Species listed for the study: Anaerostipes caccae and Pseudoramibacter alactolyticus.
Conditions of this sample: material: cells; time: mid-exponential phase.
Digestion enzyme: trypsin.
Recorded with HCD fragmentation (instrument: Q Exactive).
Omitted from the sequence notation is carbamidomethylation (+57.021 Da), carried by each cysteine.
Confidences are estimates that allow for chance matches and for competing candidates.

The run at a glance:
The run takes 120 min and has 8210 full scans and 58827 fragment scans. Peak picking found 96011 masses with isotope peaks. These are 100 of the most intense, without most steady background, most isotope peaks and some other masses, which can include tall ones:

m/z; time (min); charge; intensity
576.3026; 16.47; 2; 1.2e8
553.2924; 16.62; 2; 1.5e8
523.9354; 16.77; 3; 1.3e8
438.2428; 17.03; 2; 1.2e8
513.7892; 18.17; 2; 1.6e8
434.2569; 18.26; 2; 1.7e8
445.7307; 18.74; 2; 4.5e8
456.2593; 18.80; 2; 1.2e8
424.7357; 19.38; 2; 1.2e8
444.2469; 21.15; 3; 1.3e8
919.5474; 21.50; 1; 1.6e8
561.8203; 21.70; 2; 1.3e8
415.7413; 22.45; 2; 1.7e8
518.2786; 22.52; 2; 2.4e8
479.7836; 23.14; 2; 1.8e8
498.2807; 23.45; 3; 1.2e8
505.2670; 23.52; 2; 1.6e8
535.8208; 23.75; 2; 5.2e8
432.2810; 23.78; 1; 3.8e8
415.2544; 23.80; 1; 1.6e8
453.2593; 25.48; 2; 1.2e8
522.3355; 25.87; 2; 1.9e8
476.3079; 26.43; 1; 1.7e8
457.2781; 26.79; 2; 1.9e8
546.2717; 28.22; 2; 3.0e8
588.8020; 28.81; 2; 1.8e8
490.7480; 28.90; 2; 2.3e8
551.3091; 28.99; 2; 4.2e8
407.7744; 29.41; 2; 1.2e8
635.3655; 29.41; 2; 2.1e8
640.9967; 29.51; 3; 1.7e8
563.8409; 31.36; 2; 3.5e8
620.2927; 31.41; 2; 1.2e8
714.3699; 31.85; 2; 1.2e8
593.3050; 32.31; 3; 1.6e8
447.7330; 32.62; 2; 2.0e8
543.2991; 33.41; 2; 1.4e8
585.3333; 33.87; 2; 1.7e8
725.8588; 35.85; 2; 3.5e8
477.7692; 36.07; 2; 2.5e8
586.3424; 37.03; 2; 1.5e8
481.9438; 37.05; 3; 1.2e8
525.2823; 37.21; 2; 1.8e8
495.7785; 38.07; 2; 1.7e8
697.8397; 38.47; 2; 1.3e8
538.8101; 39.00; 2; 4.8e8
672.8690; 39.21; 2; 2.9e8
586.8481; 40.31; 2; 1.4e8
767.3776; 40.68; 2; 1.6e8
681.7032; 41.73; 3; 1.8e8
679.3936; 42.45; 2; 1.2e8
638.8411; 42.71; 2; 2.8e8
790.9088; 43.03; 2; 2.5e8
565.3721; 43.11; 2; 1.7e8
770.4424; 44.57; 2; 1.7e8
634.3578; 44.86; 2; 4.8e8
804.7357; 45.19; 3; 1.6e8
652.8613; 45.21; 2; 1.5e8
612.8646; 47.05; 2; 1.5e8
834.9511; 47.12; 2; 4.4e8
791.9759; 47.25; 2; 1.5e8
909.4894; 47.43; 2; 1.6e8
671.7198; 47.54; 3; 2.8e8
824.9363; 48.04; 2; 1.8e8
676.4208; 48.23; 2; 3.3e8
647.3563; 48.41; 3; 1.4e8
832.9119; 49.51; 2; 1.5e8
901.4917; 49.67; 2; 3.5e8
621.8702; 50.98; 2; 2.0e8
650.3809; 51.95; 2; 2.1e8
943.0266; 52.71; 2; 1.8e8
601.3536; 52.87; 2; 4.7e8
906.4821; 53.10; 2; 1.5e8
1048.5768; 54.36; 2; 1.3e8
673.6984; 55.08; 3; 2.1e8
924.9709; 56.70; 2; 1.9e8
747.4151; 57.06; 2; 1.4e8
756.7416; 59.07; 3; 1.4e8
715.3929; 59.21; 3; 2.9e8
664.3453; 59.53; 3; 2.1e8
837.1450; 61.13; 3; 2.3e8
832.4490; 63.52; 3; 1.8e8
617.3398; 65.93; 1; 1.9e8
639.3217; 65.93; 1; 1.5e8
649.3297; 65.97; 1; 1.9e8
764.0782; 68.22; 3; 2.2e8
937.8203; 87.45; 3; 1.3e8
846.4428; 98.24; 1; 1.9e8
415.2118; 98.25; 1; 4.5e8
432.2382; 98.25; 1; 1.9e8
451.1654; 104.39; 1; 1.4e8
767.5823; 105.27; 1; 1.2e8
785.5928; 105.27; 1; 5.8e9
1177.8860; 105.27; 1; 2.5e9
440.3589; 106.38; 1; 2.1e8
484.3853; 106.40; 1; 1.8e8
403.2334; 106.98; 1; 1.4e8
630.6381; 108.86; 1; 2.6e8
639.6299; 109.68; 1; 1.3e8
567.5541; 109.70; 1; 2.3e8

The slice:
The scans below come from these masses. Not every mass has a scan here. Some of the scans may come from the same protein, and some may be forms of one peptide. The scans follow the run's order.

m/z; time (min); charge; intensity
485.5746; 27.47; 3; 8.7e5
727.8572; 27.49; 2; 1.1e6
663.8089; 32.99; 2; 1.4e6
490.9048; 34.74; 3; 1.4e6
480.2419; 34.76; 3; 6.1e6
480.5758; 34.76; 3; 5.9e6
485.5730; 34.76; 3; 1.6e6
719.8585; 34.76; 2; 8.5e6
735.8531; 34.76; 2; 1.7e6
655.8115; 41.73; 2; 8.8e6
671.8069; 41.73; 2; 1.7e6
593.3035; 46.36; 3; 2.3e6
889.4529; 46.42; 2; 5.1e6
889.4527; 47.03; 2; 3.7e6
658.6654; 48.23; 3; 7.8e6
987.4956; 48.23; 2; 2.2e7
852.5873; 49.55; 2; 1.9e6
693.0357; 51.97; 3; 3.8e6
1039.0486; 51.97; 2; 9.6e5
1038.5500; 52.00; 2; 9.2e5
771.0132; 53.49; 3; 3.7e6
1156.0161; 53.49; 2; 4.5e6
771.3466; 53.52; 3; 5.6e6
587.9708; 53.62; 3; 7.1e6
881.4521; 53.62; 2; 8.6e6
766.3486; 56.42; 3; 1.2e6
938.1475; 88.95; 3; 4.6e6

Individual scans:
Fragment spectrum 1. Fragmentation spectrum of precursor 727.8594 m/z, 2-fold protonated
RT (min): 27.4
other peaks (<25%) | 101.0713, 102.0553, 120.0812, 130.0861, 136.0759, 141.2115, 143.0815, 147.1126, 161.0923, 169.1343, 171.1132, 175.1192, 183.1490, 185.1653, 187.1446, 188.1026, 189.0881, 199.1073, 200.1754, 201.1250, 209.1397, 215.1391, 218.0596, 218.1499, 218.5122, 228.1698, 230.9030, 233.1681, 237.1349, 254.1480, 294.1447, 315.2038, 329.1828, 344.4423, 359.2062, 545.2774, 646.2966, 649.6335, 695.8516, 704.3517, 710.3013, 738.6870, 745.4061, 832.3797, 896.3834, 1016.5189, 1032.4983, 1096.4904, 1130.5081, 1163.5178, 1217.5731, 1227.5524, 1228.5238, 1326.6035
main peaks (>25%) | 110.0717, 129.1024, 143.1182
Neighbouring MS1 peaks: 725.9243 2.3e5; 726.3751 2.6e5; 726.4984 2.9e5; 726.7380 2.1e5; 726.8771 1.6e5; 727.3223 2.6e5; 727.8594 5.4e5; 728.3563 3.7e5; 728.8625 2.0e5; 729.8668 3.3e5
Peak identities:
m/z 147.1126: y1
m/z 218.1499: y2
m/z 710.3013: y6
m/z 896.3834: y7
m/z 1096.4904: y9
m/z 1326.6035: y11
m/z 228.1698: b2
m/z 359.2062: b3
m/z 745.4061: b6
m/z 129.1024: y1-H2O
m/z 130.0861: y1-NH3
m/z 201.1250: y2-NH3
m/z 329.1828: y3-H2O
m/z 832.3797: y7-CH4SO
m/z 1032.4983: y9-CH4SO
m/z 200.1754: a2
m/z 695.8516: p-CH4SO^2+
m/z 102.0553: immonium E
Proposed sequence: KVMSLWTM[Oxidation]DEAK (almost certain)

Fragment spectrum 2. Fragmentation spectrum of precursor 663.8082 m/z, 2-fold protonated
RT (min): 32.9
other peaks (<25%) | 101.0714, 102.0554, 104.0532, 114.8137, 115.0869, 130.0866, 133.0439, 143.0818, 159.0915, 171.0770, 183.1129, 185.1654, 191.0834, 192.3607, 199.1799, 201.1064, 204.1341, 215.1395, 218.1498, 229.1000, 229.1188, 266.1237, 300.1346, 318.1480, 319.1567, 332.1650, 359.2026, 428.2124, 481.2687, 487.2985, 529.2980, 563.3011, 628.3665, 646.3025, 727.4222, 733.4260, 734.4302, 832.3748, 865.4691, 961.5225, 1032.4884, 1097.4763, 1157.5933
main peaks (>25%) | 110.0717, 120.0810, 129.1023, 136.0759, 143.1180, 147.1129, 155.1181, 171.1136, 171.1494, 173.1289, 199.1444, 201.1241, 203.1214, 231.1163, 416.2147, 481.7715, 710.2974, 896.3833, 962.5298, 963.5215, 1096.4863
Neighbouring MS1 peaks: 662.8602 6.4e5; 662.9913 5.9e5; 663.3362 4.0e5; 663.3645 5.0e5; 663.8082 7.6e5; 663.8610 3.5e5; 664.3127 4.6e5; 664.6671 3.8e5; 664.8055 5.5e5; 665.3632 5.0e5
Compared with scan 1, the neutral mass is about 128.10 Da lighter. Shared peaks include scan 1's y1, y2, y6, y7 and y9.
Peak identities:
m/z 147.1129: y1
m/z 218.1498: y2
m/z 710.2974: y6
m/z 896.3833: y7
m/z 1096.4863: y9
m/z 231.1163: b2
m/z 318.1480: b3
m/z 129.1023: y1-H2O
m/z 130.0866: y1-NH3
m/z 201.1241: y2-NH3
m/z 646.3025: y6-CH4SO
m/z 300.1346: b3-H2O
m/z 203.1214: a2
m/z 332.1650: int(MSL)
m/z 102.0554: immonium E
m/z 104.0532: immonium M
m/z 159.0915: immonium W
Proposed sequence: VMSLWTM[Oxidation]DEAK (almost certain)

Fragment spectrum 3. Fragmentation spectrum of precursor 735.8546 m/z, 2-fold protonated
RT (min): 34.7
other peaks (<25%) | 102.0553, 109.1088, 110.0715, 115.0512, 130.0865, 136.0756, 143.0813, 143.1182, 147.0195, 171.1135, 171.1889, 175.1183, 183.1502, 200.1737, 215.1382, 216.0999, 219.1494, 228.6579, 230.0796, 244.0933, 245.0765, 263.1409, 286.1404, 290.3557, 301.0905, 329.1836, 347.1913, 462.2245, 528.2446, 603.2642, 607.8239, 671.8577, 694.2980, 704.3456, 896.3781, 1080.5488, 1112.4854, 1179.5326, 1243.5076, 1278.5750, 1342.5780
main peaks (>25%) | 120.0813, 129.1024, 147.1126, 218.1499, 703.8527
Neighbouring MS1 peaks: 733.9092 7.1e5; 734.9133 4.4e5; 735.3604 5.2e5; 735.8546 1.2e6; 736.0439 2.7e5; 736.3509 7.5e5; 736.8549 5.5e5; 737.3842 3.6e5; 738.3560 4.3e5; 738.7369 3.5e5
Relative to scan 1, this peptide measures about 15.99 Da heavier. The peaks in common include that scan's y1, y2 and y7.
Peak identities:
m/z 147.1126: y1
m/z 218.1499: y2
m/z 347.1913: y3
m/z 462.2245: y4
m/z 896.3781: y7
m/z 129.1024: y1-H2O
m/z 130.0865: y1-NH3
m/z 329.1836: y3-H2O
m/z 1179.5326: y10-CH4SO
m/z 200.1737: a2
m/z 703.8527: p-CH4SO^2+
m/z 102.0553: immonium E
Proposed sequence: KVM[Oxidation]SLWTM[Oxidation]DEAK (almost certain)

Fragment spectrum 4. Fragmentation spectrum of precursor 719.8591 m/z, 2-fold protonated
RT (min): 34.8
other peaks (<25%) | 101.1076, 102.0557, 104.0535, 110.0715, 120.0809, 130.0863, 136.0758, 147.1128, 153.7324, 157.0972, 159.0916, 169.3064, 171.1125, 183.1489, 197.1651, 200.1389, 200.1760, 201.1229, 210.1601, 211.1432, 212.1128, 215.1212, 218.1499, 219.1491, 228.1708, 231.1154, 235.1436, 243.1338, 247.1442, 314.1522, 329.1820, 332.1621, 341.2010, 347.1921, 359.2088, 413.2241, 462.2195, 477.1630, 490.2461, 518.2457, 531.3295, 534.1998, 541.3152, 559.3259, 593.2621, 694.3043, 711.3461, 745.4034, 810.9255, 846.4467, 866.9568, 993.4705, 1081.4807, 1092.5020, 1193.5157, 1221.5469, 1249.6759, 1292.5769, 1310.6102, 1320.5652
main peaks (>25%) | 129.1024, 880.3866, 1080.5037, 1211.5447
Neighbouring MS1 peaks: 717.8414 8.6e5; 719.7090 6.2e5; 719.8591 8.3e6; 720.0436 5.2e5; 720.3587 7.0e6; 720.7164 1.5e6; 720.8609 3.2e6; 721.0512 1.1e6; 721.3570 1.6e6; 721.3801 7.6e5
Relative to scan 1, the neutral mass is about 16.00 Da lighter. The peaks in common include scan 1's b2, b3, b6, y1 and y2. Moved by the same mass: scan 1's y6 to 694.3043, y7 to 880.3866, y9 to 1080.5037, y11 to 1310.6102.
Peak identities:
m/z 147.1128: y1
m/z 218.1499: y2
m/z 347.1921: y3
m/z 462.2195: y4
m/z 593.2621: y5
m/z 694.3043: y6
m/z 880.3866: y7
m/z 993.4705: y8
m/z 1080.5037: y9
m/z 1211.5447: y10
m/z 1310.6102: y11
m/z 228.1708: b2
m/z 359.2088: b3
m/z 559.3259: b5
m/z 745.4034: b6
m/z 846.4467: b7
m/z 129.1024: y1-H2O
m/z 130.0863: y1-NH3
m/z 200.1389: y2-H2O
m/z 201.1229: y2-NH3
m/z 329.1820: y3-H2O
m/z 210.1601: b2-H2O
m/z 211.1432: b2-NH3
m/z 341.2010: b3-H2O
m/z 541.3152: b5-H2O
m/z 101.1076: a1
m/z 200.1760: a2
m/z 531.3295: a5
m/z 711.3461: p-NH3^2+
m/z 231.1154: int(VM)
m/z 314.1522: int(MSL-H2O)
m/z 332.1621: int(MSL)
m/z 477.1630: int(TMDE)
m/z 518.2457: int(MSLW)
m/z 534.1998: int(WTMD)
m/z 102.0557: immonium E
m/z 104.0535: immonium M
m/z 159.0916: immonium W
Proposed sequence: KVMSLWTMDEAK (almost certain)

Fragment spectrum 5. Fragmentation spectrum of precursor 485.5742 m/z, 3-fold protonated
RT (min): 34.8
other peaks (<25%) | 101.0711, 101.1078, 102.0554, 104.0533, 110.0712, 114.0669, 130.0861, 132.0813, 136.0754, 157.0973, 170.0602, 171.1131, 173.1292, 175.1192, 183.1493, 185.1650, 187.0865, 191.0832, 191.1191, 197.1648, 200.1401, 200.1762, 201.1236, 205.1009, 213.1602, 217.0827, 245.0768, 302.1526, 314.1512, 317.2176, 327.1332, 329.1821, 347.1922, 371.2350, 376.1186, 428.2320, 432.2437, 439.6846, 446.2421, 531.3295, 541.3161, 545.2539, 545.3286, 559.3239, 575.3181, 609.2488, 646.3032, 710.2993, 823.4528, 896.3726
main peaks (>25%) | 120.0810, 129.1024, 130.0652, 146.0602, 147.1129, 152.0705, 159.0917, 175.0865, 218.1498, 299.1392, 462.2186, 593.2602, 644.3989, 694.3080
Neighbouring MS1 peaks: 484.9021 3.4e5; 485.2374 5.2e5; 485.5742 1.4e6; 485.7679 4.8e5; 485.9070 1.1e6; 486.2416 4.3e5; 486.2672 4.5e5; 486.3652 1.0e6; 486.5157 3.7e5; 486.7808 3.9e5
The same neutral mass as scan 1, in a different charge state, but 7 min later. The peaks in common include that scan's y1, y2, y6 and y7.
Peak identities:
m/z 147.1129: y1
m/z 218.1498: y2
m/z 347.1922: y3
m/z 462.2186: y4
m/z 609.2488: y5
m/z 710.2993: y6
m/z 896.3726: y7
m/z 446.2421: b4
m/z 559.3239: b5
m/z 129.1024: y1-H2O
m/z 130.0861: y1-NH3
m/z 200.1401: y2-H2O
m/z 201.1236: y2-NH3
m/z 329.1821: y3-H2O
m/z 545.2539: y5-CH4SO
m/z 646.3032: y6-CH4SO
m/z 439.6846: y7-H2O^2+
m/z 428.2320: b4-H2O
m/z 541.3161: b5-H2O
m/z 101.1078: a1
m/z 200.1762: a2
m/z 531.3295: a5
m/z 102.0554: immonium E
m/z 104.0533: immonium M
m/z 159.0917: immonium W
Proposed sequence: KVMSLWTM[Oxidation]DEAK (almost certain)

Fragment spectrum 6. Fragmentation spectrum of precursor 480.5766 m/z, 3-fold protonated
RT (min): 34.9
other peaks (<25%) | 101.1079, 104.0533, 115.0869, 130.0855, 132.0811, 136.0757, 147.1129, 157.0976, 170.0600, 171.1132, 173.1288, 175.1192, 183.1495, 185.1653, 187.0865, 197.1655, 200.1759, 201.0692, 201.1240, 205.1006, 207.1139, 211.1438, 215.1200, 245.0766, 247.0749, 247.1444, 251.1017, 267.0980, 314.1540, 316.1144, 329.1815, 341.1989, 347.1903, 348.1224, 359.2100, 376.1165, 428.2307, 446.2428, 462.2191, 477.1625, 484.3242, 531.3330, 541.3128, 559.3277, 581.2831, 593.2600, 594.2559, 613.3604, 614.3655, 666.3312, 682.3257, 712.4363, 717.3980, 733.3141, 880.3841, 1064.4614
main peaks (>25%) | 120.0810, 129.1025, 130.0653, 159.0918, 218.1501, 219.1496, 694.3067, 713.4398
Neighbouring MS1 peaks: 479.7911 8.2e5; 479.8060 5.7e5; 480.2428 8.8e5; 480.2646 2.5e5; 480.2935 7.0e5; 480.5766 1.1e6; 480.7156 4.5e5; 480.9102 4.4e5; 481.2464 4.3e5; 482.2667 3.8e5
Peak identities:
m/z 147.1129: y1
m/z 218.1501: y2
m/z 347.1903: y3
m/z 462.2191: y4
m/z 593.2600: y5
m/z 694.3067: y6
m/z 880.3841: y7
m/z 359.2100: b3
m/z 446.2428: b4
m/z 559.3277: b5
m/z 129.1025: y1-H2O
m/z 130.0855: y1-NH3
m/z 201.1240: y2-NH3
m/z 329.1815: y3-H2O
m/z 211.1438: b2-NH3
m/z 341.1989: b3-H2O
m/z 428.2307: b4-H2O
m/z 541.3128: b5-H2O
m/z 101.1079: a1
m/z 200.1759: a2
m/z 531.3330: a5
m/z 245.0766: int(DE)
m/z 247.0749: int(MD)
m/z 316.1144: int(DEA)
m/z 348.1224: int(TMD)
m/z 376.1165: int(MDE)
m/z 477.1625: int(TMDE)
m/z 104.0533: immonium M
m/z 159.0918: immonium W
Proposed sequence: KVMSLWTMDEAK as its M+1 isotope (almost certain)

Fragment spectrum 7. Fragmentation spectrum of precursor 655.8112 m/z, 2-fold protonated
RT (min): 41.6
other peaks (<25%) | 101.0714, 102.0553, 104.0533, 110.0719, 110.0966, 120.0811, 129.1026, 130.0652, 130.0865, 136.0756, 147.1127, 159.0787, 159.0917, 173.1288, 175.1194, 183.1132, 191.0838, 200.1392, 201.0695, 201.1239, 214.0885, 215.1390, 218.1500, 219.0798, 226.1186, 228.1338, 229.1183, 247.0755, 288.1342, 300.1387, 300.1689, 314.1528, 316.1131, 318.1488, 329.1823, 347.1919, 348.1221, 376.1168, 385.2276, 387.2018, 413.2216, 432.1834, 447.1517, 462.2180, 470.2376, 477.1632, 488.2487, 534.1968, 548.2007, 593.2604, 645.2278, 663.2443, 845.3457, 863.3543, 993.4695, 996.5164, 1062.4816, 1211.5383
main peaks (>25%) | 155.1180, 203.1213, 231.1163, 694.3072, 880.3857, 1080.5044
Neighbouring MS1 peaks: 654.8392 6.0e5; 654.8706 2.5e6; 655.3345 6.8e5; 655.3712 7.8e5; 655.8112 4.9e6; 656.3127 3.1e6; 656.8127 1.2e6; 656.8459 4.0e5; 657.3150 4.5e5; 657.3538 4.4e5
Compared with scan 2, this peptide measures about 15.99 Da lighter. The peaks in common include scan 2's b2, b3, y1 and y2. Moved by the same mass: scan 2's y6 to 694.3072, y7 to 880.3857, y9 to 1080.5044.
Peak identities:
m/z 147.1127: y1
m/z 218.1500: y2
m/z 347.1919: y3
m/z 462.2180: y4
m/z 593.2604: y5
m/z 694.3072: y6
m/z 880.3857: y7
m/z 993.4695: y8
m/z 1080.5044: y9
m/z 1211.5383: y10
m/z 231.1163: b2
m/z 318.1488: b3
m/z 129.1026: y1-H2O
m/z 130.0865: y1-NH3
m/z 200.1392: y2-H2O
m/z 201.1239: y2-NH3
m/z 329.1823: y3-H2O
m/z 863.3543: y7-NH3
m/z 432.1834: y7-NH3^2+
m/z 300.1387: b3-H2O
m/z 413.2216: b4-H2O
m/z 203.1213: a2
m/z 191.0838: int(MS-CO)
m/z 201.0695: int(MS-H2O)
m/z 219.0798: int(MS)
m/z 247.0755: int(MD)
m/z 288.1342: int(WT)
m/z 300.1689: int(LW)
m/z 316.1131: int(DEA)
m/z 348.1221: int(TMD)
m/z 376.1168: int(MDE)
m/z 387.2018: int(SLW)
m/z 447.1517: int(MDEA)
m/z 477.1632: int(TMDE)
m/z 488.2487: int(SLWT)
m/z 102.0553: immonium E
m/z 104.0533: immonium M
m/z 159.0917: immonium W
Proposed sequence: VMSLWTMDEAK (almost certain)

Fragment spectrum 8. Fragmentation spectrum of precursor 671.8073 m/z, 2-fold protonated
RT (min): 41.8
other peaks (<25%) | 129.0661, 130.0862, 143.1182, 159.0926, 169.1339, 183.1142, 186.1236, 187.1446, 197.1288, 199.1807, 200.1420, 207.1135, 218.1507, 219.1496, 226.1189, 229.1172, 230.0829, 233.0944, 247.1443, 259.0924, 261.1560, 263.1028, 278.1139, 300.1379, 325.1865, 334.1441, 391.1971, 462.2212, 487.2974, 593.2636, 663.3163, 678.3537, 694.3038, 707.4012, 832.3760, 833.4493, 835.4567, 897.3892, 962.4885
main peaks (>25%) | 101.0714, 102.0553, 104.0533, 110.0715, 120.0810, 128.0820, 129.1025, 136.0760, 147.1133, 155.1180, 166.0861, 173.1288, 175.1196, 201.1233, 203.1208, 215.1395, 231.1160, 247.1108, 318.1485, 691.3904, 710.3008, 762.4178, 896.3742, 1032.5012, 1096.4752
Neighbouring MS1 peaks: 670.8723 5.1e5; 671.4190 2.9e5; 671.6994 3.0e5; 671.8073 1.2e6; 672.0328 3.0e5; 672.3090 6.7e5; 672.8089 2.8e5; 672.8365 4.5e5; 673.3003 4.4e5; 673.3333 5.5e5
Against scan 2, the neutral mass is about 16.00 Da heavier. The peaks in common include scan 2's y1, y2 and y6. Moved by the same mass: that scan's b2 to 247.1108, b3 to 334.1441.
Peak identities:
m/z 147.1133: y1
m/z 218.1507: y2
m/z 462.2212: y4
m/z 710.3008: y6
m/z 247.1108: b2
m/z 334.1441: b3
m/z 129.1025: y1-H2O
m/z 130.0862: y1-NH3
m/z 200.1420: y2-H2O
m/z 201.1233: y2-NH3
m/z 1032.5012: y9-CH4SO
m/z 183.1142: b2-CH4SO
m/z 102.0553: immonium E
m/z 104.0533: immonium M
m/z 159.0926: immonium W
Proposed sequence: VM[Oxidation]SLWTM[Oxidation]DEAK (highly likely)

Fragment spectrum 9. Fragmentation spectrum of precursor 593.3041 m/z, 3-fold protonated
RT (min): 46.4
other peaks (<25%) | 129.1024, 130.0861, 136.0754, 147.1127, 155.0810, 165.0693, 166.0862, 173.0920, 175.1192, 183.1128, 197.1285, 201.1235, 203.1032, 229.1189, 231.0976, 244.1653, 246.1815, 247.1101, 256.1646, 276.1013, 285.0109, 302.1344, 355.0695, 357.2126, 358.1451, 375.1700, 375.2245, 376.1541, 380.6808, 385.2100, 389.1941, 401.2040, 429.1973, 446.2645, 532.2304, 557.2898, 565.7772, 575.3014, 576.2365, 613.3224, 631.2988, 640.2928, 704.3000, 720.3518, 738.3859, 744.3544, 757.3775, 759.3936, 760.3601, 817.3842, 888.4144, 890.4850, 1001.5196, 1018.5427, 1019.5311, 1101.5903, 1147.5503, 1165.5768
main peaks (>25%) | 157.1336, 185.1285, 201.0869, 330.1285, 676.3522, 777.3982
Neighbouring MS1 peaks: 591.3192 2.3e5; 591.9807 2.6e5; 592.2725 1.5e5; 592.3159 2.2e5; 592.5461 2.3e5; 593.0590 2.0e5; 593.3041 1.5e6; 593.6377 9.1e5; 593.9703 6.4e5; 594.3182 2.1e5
Peak identities:
m/z 147.1127: y1
m/z 246.1815: y2
m/z 375.2245: y3
m/z 446.2645: y4
m/z 575.3014: y5
m/z 676.3522: y6
m/z 777.3982: y7
m/z 890.4850: y8
m/z 1018.5427: y9
m/z 1165.5768: y10
m/z 185.1285: b2
m/z 256.1646: b3
m/z 385.2100: b4
m/z 613.3224: b6
m/z 760.3601: b7
m/z 888.4144: b8
m/z 129.1024: y1-H2O
m/z 130.0861: y1-NH3
m/z 357.2126: y3-H2O
m/z 557.2898: y5-H2O
m/z 759.3936: y7-H2O
m/z 1001.5196: y9-NH3
m/z 157.1336: a2
m/z 173.0920: int(AE-CO)
m/z 201.0869: int(AE)
m/z 201.1235: int(EV-CO)
m/z 203.1032: int(TT)
m/z 229.1189: int(EV)
m/z 231.0976: int(TE)
m/z 247.1101: int(VM[Oxidation])
m/z 276.1013: int(M[Oxidation]Q)
m/z 302.1344: int(TEA)
m/z 330.1285: int(AEE)
m/z 358.1451: int(EVM[Oxidation]-H2O)
m/z 375.1700: int(VM[Oxidation]Q)
m/z 376.1541: int(EVM[Oxidation])
m/z 429.1973: int(AEEV)
Proposed sequence: ALAEEVM[Oxidation]QLTTEAEVK (almost certain)

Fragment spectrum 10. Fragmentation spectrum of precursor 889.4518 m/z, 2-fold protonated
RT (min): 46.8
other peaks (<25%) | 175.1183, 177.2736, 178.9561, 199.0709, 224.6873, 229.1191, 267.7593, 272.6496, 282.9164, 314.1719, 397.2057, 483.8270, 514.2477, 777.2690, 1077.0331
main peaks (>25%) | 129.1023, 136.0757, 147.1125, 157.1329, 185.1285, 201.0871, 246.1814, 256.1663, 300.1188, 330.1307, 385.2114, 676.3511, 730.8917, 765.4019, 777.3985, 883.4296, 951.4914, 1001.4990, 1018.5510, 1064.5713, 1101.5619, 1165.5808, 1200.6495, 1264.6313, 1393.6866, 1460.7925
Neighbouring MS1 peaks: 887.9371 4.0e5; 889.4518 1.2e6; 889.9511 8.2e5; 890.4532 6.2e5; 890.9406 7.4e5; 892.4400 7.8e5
The same neutral mass as scan 9, in a different charge state and at about the same time. Recurring here: that scan's b3, b4, y1, y2, y6, y7, y9 and y10.
Peak identities:
m/z 147.1125: y1
m/z 246.1814: y2
m/z 676.3511: y6
m/z 777.3985: y7
m/z 1018.5510: y9
m/z 1165.5808: y10
m/z 1264.6313: y11
m/z 1393.6866: y12
m/z 185.1285: b2
m/z 256.1663: b3
m/z 385.2114: b4
m/z 514.2477: b5
m/z 1001.4990: b9
m/z 129.1023: y1-H2O
m/z 1200.6495: y11-CH4SO
m/z 157.1329: a2
m/z 201.0871: int(AE)
m/z 229.1191: int(EV)
m/z 314.1719: int(LAE)
m/z 330.1307: int(AEE)
Proposed sequence: ALAEEVM[Oxidation]QLTTEAEVK (almost certain)

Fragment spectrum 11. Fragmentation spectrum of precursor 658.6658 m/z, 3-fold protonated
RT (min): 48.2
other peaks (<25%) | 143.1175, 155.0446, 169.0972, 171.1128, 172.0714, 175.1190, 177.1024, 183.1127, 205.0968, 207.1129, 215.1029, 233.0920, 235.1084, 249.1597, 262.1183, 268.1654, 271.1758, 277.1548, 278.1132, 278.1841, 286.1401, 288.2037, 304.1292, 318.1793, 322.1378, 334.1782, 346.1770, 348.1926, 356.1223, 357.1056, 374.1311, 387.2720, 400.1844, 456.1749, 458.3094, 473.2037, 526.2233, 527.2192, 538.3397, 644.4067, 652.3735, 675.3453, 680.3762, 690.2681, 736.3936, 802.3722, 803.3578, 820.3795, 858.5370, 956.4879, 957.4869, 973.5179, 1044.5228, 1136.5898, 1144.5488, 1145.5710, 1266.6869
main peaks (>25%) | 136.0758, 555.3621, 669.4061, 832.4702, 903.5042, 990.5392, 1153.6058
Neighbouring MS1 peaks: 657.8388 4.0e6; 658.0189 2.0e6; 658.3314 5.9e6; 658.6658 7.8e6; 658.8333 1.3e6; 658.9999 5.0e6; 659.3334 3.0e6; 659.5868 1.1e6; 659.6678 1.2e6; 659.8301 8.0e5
Peak identities:
m/z 175.1190: y1
m/z 288.2037: y2
m/z 387.2720: y3
m/z 458.3094: y4
m/z 555.3621: y5
m/z 278.1841: y5^2+
m/z 669.4061: y6
m/z 832.4702: y7
m/z 903.5042: y8
m/z 990.5392: y9
m/z 1153.6058: y10
m/z 1266.6869: y11
m/z 172.0714: b2
m/z 374.1311: b4
m/z 473.2037: b5
m/z 820.3795: b8
m/z 271.1758: y2-NH3
m/z 538.3397: y5-NH3
m/z 652.3735: y6-NH3
m/z 973.5179: y9-NH3
m/z 155.0446: b2-NH3
m/z 356.1223: b4-H2O
m/z 357.1056: b4-NH3
m/z 456.1749: b5-NH3
m/z 526.2233: b6-H2O
m/z 690.2681: b7-NH3
m/z 802.3722: b8-H2O
m/z 803.3578: b8-NH3
m/z 143.1175: int(VA-CO)
m/z 169.0972: int(PA)
m/z 171.1128: int(VA)
m/z 207.1129: int(AY-CO)
m/z 215.1029: int(DV)
m/z 235.1084: int(AY)
m/z 249.1597: int(YL-CO)
m/z 268.1654: int(PAV)
m/z 277.1548: int(YL)
m/z 278.1132: int(YN)
m/z 286.1401: int(DVA)
m/z 304.1292: int(YSA-H2O)
m/z 322.1378: int(YSA)
m/z 334.1782: int(VAY)
m/z 348.1926: int(AYL)
m/z 136.0758: immonium Y
Proposed sequence: GNSDVAYLYSAYNPAVLR as its M+1 isotope (almost certain)

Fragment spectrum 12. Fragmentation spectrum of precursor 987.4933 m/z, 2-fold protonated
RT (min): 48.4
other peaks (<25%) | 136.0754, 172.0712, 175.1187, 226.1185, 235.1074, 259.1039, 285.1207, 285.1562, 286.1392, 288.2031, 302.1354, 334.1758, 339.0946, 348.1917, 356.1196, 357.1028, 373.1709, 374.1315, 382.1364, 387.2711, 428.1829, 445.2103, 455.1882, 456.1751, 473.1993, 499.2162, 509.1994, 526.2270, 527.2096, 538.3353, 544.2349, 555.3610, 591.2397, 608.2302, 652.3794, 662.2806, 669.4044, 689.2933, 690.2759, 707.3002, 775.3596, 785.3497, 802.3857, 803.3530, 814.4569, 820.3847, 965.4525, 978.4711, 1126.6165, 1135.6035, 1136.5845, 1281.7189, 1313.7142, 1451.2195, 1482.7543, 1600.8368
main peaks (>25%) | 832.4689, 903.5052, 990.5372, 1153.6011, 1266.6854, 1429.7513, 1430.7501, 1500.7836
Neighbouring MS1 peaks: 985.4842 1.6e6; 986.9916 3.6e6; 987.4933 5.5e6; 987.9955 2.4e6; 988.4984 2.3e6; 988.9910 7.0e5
Peak identities:
m/z 175.1187: y1
m/z 288.2031: y2
m/z 387.2711: y3
m/z 555.3610: y5
m/z 669.4044: y6
m/z 832.4689: y7
m/z 903.5052: y8
m/z 990.5372: y9
m/z 1153.6011: y10
m/z 1266.6854: y11
m/z 1429.7513: y12
m/z 1500.7836: y13
m/z 172.0712: b2
m/z 259.1039: b3
m/z 374.1315: b4
m/z 473.1993: b5
m/z 544.2349: b6
m/z 707.3002: b7
m/z 820.3847: b8
m/z 538.3353: y5-NH3
m/z 652.3794: y6-NH3
m/z 1136.5845: y10-NH3
m/z 356.1196: b4-H2O
m/z 357.1028: b4-NH3
m/z 455.1882: b5-H2O
m/z 456.1751: b5-NH3
m/z 526.2270: b6-H2O
m/z 527.2096: b6-NH3
m/z 689.2933: b7-H2O
m/z 690.2759: b7-NH3
m/z 803.3530: b8-NH3
m/z 978.4711: p-NH3^2+
m/z 235.1074: int(AY)
m/z 286.1392: int(DVA)
m/z 302.1354: int(SDV)
m/z 334.1758: int(VAY)
m/z 348.1917: int(AYL)
m/z 373.1709: int(SDVA)
m/z 136.0754: immonium Y
m/z 1430.7501: y12 M+1
Proposed sequence: GNSDVAYLYSAYNPAVLR as its M+1 isotope (almost certain)

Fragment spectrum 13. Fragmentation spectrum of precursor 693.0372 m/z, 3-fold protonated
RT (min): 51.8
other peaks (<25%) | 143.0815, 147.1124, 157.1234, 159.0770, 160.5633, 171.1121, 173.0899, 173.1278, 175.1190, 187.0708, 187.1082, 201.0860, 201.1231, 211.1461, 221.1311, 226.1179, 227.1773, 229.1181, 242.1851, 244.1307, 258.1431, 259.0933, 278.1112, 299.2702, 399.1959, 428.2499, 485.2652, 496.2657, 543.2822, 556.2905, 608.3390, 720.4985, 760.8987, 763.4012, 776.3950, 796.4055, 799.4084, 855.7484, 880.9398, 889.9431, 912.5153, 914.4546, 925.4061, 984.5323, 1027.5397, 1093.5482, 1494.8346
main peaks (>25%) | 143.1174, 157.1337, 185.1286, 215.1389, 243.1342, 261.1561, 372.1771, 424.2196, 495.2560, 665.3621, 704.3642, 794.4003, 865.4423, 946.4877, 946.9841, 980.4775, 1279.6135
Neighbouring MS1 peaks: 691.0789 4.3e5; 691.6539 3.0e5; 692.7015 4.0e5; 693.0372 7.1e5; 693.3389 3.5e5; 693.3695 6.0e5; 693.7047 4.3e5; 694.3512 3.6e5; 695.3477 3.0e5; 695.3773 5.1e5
Peak identities:
m/z 147.1124: y1
m/z 261.1561: y2
m/z 424.2196: y3
m/z 495.2560: y4
m/z 608.3390: y5
m/z 665.3621: y6
m/z 794.4003: y7
m/z 865.4423: y8
m/z 980.4775: y9
m/z 1093.5482: y10
m/z 1279.6135: y12
m/z 704.3642: y13^2+
m/z 760.8987: y14^2+
m/z 889.9431: y16^2+
m/z 946.4877: y17^2+
m/z 185.1286: b2
m/z 556.2905: b5
m/z 244.1307: y2-NH3
m/z 776.3950: y7-H2O
m/z 880.9398: y16-H2O^2+
m/z 157.1337: a2
m/z 143.1174: int(GI-CO)
m/z 159.0770: int(GE-CO)
m/z 171.1121: int(GI)
m/z 187.0708: int(GE)
m/z 201.0860: int(AE)
m/z 201.1231: int(LD-CO)
m/z 215.1389: int(LE-CO)
m/z 227.1773: int(LL)
m/z 229.1181: int(LD)
m/z 242.1851: int(IK)
m/z 243.1342: int(LE)
m/z 259.0933: int(EE)
m/z 278.1112: int(YN)
m/z 372.1771: int(LEE)
m/z 428.2499: int(EIKG)
m/z 946.9841: y17^2+ M+1
Proposed sequence: ALLEEIKGELDAEGIAYNK as its M+1 isotope (almost certain)

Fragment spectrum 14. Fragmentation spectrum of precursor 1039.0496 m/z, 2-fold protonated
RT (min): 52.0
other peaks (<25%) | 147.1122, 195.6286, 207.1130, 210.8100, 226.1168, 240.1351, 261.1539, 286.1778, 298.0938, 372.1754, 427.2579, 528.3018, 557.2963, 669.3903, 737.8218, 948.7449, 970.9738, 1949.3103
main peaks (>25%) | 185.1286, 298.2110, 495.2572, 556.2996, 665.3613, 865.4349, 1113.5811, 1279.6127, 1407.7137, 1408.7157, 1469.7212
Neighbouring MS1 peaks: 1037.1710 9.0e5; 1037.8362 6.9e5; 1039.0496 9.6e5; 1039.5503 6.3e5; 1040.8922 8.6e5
Peak identities:
m/z 147.1122: y1
m/z 261.1539: y2
m/z 495.2572: y4
m/z 665.3613: y6
m/z 865.4349: y8
m/z 1279.6127: y12
m/z 1407.7137: y13
m/z 185.1286: b2
m/z 298.2110: b3
m/z 427.2579: b4
m/z 556.2996: b5
m/z 669.3903: b6
m/z 528.3018: a5
m/z 372.1754: int(LEE)
m/z 1408.7157: y13 M+1
Proposed sequence: ALLEEIKGELDAEGIAYNK as its M+1 isotope (almost certain)

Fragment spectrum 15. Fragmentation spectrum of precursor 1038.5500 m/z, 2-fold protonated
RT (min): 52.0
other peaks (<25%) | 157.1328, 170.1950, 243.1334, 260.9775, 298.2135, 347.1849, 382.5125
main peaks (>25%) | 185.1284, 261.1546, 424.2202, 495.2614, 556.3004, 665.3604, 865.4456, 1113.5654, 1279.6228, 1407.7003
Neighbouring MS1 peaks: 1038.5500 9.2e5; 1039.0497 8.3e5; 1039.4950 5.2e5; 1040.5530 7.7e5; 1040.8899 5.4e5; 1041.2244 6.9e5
Peak identities:
m/z 261.1546: y2
m/z 424.2202: y3
m/z 495.2614: y4
m/z 665.3604: y6
m/z 865.4456: y8
m/z 1279.6228: y12
m/z 1407.7003: y13
m/z 185.1284: b2
m/z 298.2135: b3
m/z 556.3004: b5
m/z 157.1328: a2
m/z 243.1334: int(LE)
Proposed sequence: ALLEEIKGELDAEGIAYNK (almost certain)

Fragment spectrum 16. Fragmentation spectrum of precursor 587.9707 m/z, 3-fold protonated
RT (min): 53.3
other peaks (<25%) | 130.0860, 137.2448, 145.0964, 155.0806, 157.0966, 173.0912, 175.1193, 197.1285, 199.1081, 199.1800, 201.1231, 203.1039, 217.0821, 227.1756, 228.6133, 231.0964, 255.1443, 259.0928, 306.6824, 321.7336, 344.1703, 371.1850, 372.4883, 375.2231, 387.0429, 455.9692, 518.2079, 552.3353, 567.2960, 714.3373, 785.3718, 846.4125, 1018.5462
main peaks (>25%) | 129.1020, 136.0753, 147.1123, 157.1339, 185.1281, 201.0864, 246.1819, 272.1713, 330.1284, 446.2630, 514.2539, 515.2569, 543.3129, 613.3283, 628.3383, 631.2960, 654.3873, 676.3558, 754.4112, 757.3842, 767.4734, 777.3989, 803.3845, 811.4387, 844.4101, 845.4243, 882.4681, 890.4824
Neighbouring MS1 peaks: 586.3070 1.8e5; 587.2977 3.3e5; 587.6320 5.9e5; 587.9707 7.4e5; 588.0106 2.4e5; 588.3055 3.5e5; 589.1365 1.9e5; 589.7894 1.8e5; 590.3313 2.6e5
Against scan 10, this peptide measures about 16.00 Da lighter. Shared peaks include scan 10's b2, b5, y1, y2, y6, y7 and y9.
Peak identities:
m/z 147.1123: y1
m/z 246.1819: y2
m/z 375.2231: y3
m/z 446.2630: y4
m/z 676.3558: y6
m/z 777.3989: y7
m/z 890.4824: y8
m/z 1018.5462: y9
m/z 185.1281: b2
m/z 514.2539: b5
m/z 613.3283: b6
m/z 129.1020: y1-H2O
m/z 130.0860: y1-NH3
m/z 157.1339: a2
m/z 330.1284: int(AEE)
Proposed sequence: ALAEEVMQLTTEAEVK (almost certain)
Apparently also in the isolation window: M[Oxidation]PCLITALSELNEPR (3+), giving y1 175.1193, y2 272.1713, y4 515.2569, b4 518.2079, b5 631.2960, y6 757.3842, b7 803.3845

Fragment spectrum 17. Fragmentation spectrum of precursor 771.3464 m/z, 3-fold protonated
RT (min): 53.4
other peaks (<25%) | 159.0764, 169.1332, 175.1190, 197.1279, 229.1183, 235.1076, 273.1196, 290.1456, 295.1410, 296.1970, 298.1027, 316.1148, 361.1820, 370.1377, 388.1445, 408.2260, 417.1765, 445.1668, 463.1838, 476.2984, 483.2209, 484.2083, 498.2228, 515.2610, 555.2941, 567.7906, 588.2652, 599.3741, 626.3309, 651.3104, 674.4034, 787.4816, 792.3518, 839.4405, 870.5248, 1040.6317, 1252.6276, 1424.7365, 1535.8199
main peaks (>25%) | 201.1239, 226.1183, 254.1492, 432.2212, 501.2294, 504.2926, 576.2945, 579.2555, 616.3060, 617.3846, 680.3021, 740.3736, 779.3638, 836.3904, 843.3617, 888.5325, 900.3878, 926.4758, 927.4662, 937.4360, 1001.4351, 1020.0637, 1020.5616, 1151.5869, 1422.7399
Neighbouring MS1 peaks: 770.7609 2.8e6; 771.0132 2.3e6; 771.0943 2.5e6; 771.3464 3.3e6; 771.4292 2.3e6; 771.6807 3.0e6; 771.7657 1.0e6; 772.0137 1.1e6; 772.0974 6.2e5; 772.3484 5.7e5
Peak identities:
m/z 175.1190: y1
m/z 290.1456: y2
m/z 361.1820: y3
m/z 432.2212: y4
m/z 579.2555: y5
m/z 680.3021: y6
m/z 843.3617: y7
m/z 900.3878: y8
m/z 1001.4351: y9
m/z 316.1148: b3
m/z 463.1838: b4
m/z 273.1196: y2-NH3
m/z 515.2610: y5-CH4SO
m/z 616.3060: y6-CH4SO
m/z 779.3638: y7-CH4SO
m/z 836.3904: y8-CH4SO
m/z 937.4360: y9-CH4SO
m/z 298.1027: b3-H2O
m/z 445.1668: b4-H2O
m/z 792.3518: b7-H2O
m/z 388.1445: int(GTND)
Proposed sequence: EADFFSIGTNDLTGYTM[Oxidation]AADR as its M+1 isotope (highly likely)

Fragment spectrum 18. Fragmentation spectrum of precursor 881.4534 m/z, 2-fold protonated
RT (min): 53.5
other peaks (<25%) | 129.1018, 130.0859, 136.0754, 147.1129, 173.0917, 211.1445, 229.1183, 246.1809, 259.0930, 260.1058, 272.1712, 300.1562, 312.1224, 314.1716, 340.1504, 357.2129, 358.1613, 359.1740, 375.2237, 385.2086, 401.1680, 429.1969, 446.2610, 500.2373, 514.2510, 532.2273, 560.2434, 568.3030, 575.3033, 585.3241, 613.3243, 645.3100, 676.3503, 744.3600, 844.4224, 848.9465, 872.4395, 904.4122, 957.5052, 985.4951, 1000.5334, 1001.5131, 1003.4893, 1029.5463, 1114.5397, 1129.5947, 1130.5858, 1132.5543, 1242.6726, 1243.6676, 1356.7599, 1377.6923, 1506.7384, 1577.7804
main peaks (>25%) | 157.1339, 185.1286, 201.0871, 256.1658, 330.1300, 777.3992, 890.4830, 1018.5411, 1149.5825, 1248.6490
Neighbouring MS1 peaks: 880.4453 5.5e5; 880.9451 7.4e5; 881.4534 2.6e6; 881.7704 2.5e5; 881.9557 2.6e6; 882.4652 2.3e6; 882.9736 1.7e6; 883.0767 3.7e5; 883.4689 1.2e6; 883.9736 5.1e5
Same neutral mass as scan 16, in a different charge state and at about the same time. Recurring here: scan 16's y1, y2, y3, y4, y6, y7, y8 and y9.
Peak identities:
m/z 147.1129: y1
m/z 246.1809: y2
m/z 375.2237: y3
m/z 446.2610: y4
m/z 575.3033: y5
m/z 676.3503: y6
m/z 777.3992: y7
m/z 890.4830: y8
m/z 1018.5411: y9
m/z 1149.5825: y10
m/z 1248.6490: y11
m/z 1377.6923: y12
m/z 1506.7384: y13
m/z 1577.7804: y14
m/z 185.1286: b2
m/z 256.1658: b3
m/z 385.2086: b4
m/z 514.2510: b5
m/z 613.3243: b6
m/z 744.3600: b7
m/z 985.4951: b9
m/z 129.1018: y1-H2O
m/z 130.0859: y1-NH3
m/z 357.2129: y3-H2O
m/z 1000.5334: y9-H2O
m/z 1001.5131: y9-NH3
m/z 1132.5543: y10-NH3
m/z 157.1339: a2
m/z 585.3241: a6
m/z 957.5052: a9
m/z 872.4395: p-H2O^2+
m/z 173.0917: int(AE-CO)
m/z 201.0871: int(AE)
m/z 229.1183: int(EV)
m/z 259.0930: int(EE)
m/z 260.1058: int(MQ)
m/z 300.1562: int(AEV)
m/z 314.1716: int(LAE)
m/z 330.1300: int(AEE)
m/z 340.1504: int(EEV-H2O)
m/z 358.1613: int(EEV)
m/z 359.1740: int(VMQ)
m/z 429.1969: int(AEEV)
Proposed sequence: ALAEEVMQLTTEAEVK (almost certain)

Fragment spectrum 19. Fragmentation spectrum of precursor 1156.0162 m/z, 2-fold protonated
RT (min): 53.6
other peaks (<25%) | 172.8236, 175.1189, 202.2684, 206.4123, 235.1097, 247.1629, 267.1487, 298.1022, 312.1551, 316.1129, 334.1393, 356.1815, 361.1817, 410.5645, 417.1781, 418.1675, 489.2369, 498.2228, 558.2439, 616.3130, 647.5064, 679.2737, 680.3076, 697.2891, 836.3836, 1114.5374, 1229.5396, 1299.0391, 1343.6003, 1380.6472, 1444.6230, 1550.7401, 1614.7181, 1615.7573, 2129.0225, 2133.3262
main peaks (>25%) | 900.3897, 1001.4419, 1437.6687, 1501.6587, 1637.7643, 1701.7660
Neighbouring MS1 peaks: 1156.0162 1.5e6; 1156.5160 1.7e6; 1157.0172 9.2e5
Peak identities:
m/z 175.1189: y1
m/z 361.1817: y3
m/z 680.3076: y6
m/z 900.3897: y8
m/z 1001.4419: y9
m/z 1114.5374: y10
m/z 1229.5396: y11
m/z 1343.6003: y12
m/z 1444.6230: y13
m/z 1501.6587: y14
m/z 1614.7181: y15
m/z 1701.7660: y16
m/z 316.1129: b3
m/z 697.2891: b6
m/z 836.3836: y8-CH4SO
m/z 1380.6472: y13-CH4SO
m/z 1437.6687: y14-CH4SO
m/z 1550.7401: y15-CH4SO
m/z 298.1022: b3-H2O
m/z 679.2737: b6-H2O
m/z 235.1097: int(FS)
m/z 334.1393: int(ADF)
Proposed sequence: EADFFSIGTNDLTGYTM[Oxidation]AADR (almost certain)

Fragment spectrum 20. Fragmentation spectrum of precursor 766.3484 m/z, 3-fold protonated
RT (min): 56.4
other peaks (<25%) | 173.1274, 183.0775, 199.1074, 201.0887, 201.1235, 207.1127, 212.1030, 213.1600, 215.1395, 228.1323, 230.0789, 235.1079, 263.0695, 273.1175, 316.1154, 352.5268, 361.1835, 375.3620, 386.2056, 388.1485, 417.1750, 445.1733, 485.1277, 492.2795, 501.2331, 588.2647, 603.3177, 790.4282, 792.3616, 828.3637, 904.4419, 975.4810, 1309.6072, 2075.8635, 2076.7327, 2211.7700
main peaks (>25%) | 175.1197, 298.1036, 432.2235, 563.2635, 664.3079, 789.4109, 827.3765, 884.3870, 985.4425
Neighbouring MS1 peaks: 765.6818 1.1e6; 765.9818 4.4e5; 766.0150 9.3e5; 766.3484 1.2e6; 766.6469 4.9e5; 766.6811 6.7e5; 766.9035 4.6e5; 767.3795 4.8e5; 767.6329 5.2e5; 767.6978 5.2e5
Peak identities:
m/z 175.1197: y1
m/z 361.1835: y3
m/z 432.2235: y4
m/z 563.2635: y5
m/z 664.3079: y6
m/z 827.3765: y7
m/z 884.3870: y8
m/z 985.4425: y9
m/z 201.0887: b2
m/z 316.1154: b3
m/z 273.1175: y2-NH3
m/z 1309.6072: y12-H2O
m/z 183.0775: b2-H2O
m/z 298.1036: b3-H2O
m/z 445.1733: b4-H2O
m/z 792.3616: b7-H2O
m/z 173.1274: int(SI-CO)
m/z 201.1235: int(SI)
m/z 207.1127: int(FS-CO)
m/z 215.1395: int(LT)
m/z 230.0789: int(ND)
m/z 235.1079: int(FS)
m/z 386.2056: int(IGTN)
m/z 388.1485: int(GTND)
Proposed sequence: EADFFSIGTNDLTGYTMAADR as its M+2 isotope (highly likely)

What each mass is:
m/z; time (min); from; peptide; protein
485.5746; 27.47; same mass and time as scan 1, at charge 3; KVMSLWTM[Oxidation]DEAK; ptsP
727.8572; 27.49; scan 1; KVMSLWTM[Oxidation]DEAK; ptsP
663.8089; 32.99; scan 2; VMSLWTM[Oxidation]DEAK; ptsP
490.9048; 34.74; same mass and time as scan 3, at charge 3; KVM[Oxidation]SLWTM[Oxidation]DEAK; ptsP
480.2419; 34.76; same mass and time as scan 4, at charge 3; KVMSLWTMDEAK; ptsP
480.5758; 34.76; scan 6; KVMSLWTMDEAK as its M+1 isotope; ptsP
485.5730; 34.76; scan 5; KVMSLWTM[Oxidation]DEAK; ptsP
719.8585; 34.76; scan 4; KVMSLWTMDEAK; ptsP
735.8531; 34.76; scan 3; KVM[Oxidation]SLWTM[Oxidation]DEAK; ptsP
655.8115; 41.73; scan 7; VMSLWTMDEAK; ptsP
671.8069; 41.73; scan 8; VM[Oxidation]SLWTM[Oxidation]DEAK; ptsP
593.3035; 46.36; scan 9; ALAEEVM[Oxidation]QLTTEAEVK; ptsP
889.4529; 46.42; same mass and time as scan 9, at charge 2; ALAEEVM[Oxidation]QLTTEAEVK; ptsP
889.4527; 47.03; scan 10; ALAEEVM[Oxidation]QLTTEAEVK; ptsP
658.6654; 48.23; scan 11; GNSDVAYLYSAYNPAVLR as its M+1 isotope; ptsP
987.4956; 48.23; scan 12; GNSDVAYLYSAYNPAVLR as its M+1 isotope; ptsP
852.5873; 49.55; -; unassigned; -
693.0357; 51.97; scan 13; ALLEEIKGELDAEGIAYNK as its M+1 isotope; ptsP
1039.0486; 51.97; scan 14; ALLEEIKGELDAEGIAYNK as its M+1 isotope; ptsP
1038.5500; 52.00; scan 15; ALLEEIKGELDAEGIAYNK; ptsP
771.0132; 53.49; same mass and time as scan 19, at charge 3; EADFFSIGTNDLTGYTM[Oxidation]AADR; ptsP
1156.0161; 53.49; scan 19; EADFFSIGTNDLTGYTM[Oxidation]AADR; ptsP
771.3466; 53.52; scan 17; EADFFSIGTNDLTGYTM[Oxidation]AADR as its M+1 isotope; ptsP
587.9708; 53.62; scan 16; ALAEEVMQLTTEAEVK; ptsP
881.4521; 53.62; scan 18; ALAEEVMQLTTEAEVK; ptsP
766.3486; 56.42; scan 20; EADFFSIGTNDLTGYTMAADR as its M+2 isotope; ptsP
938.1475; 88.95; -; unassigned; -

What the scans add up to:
- Scans 1, 2, 3, 4, 5, 6, 7, 8, 9, 10, 11, 12, 13, 14, 15, 16, 17, 18, 19 and 20: 6 peptides of Phosphoenolpyruvate-protein phosphotransferase (ptsP, B0MJA7, Anaerostipes caccae). These scans cover residues 402-420, 443-481 and 533-560 of its 569 residues.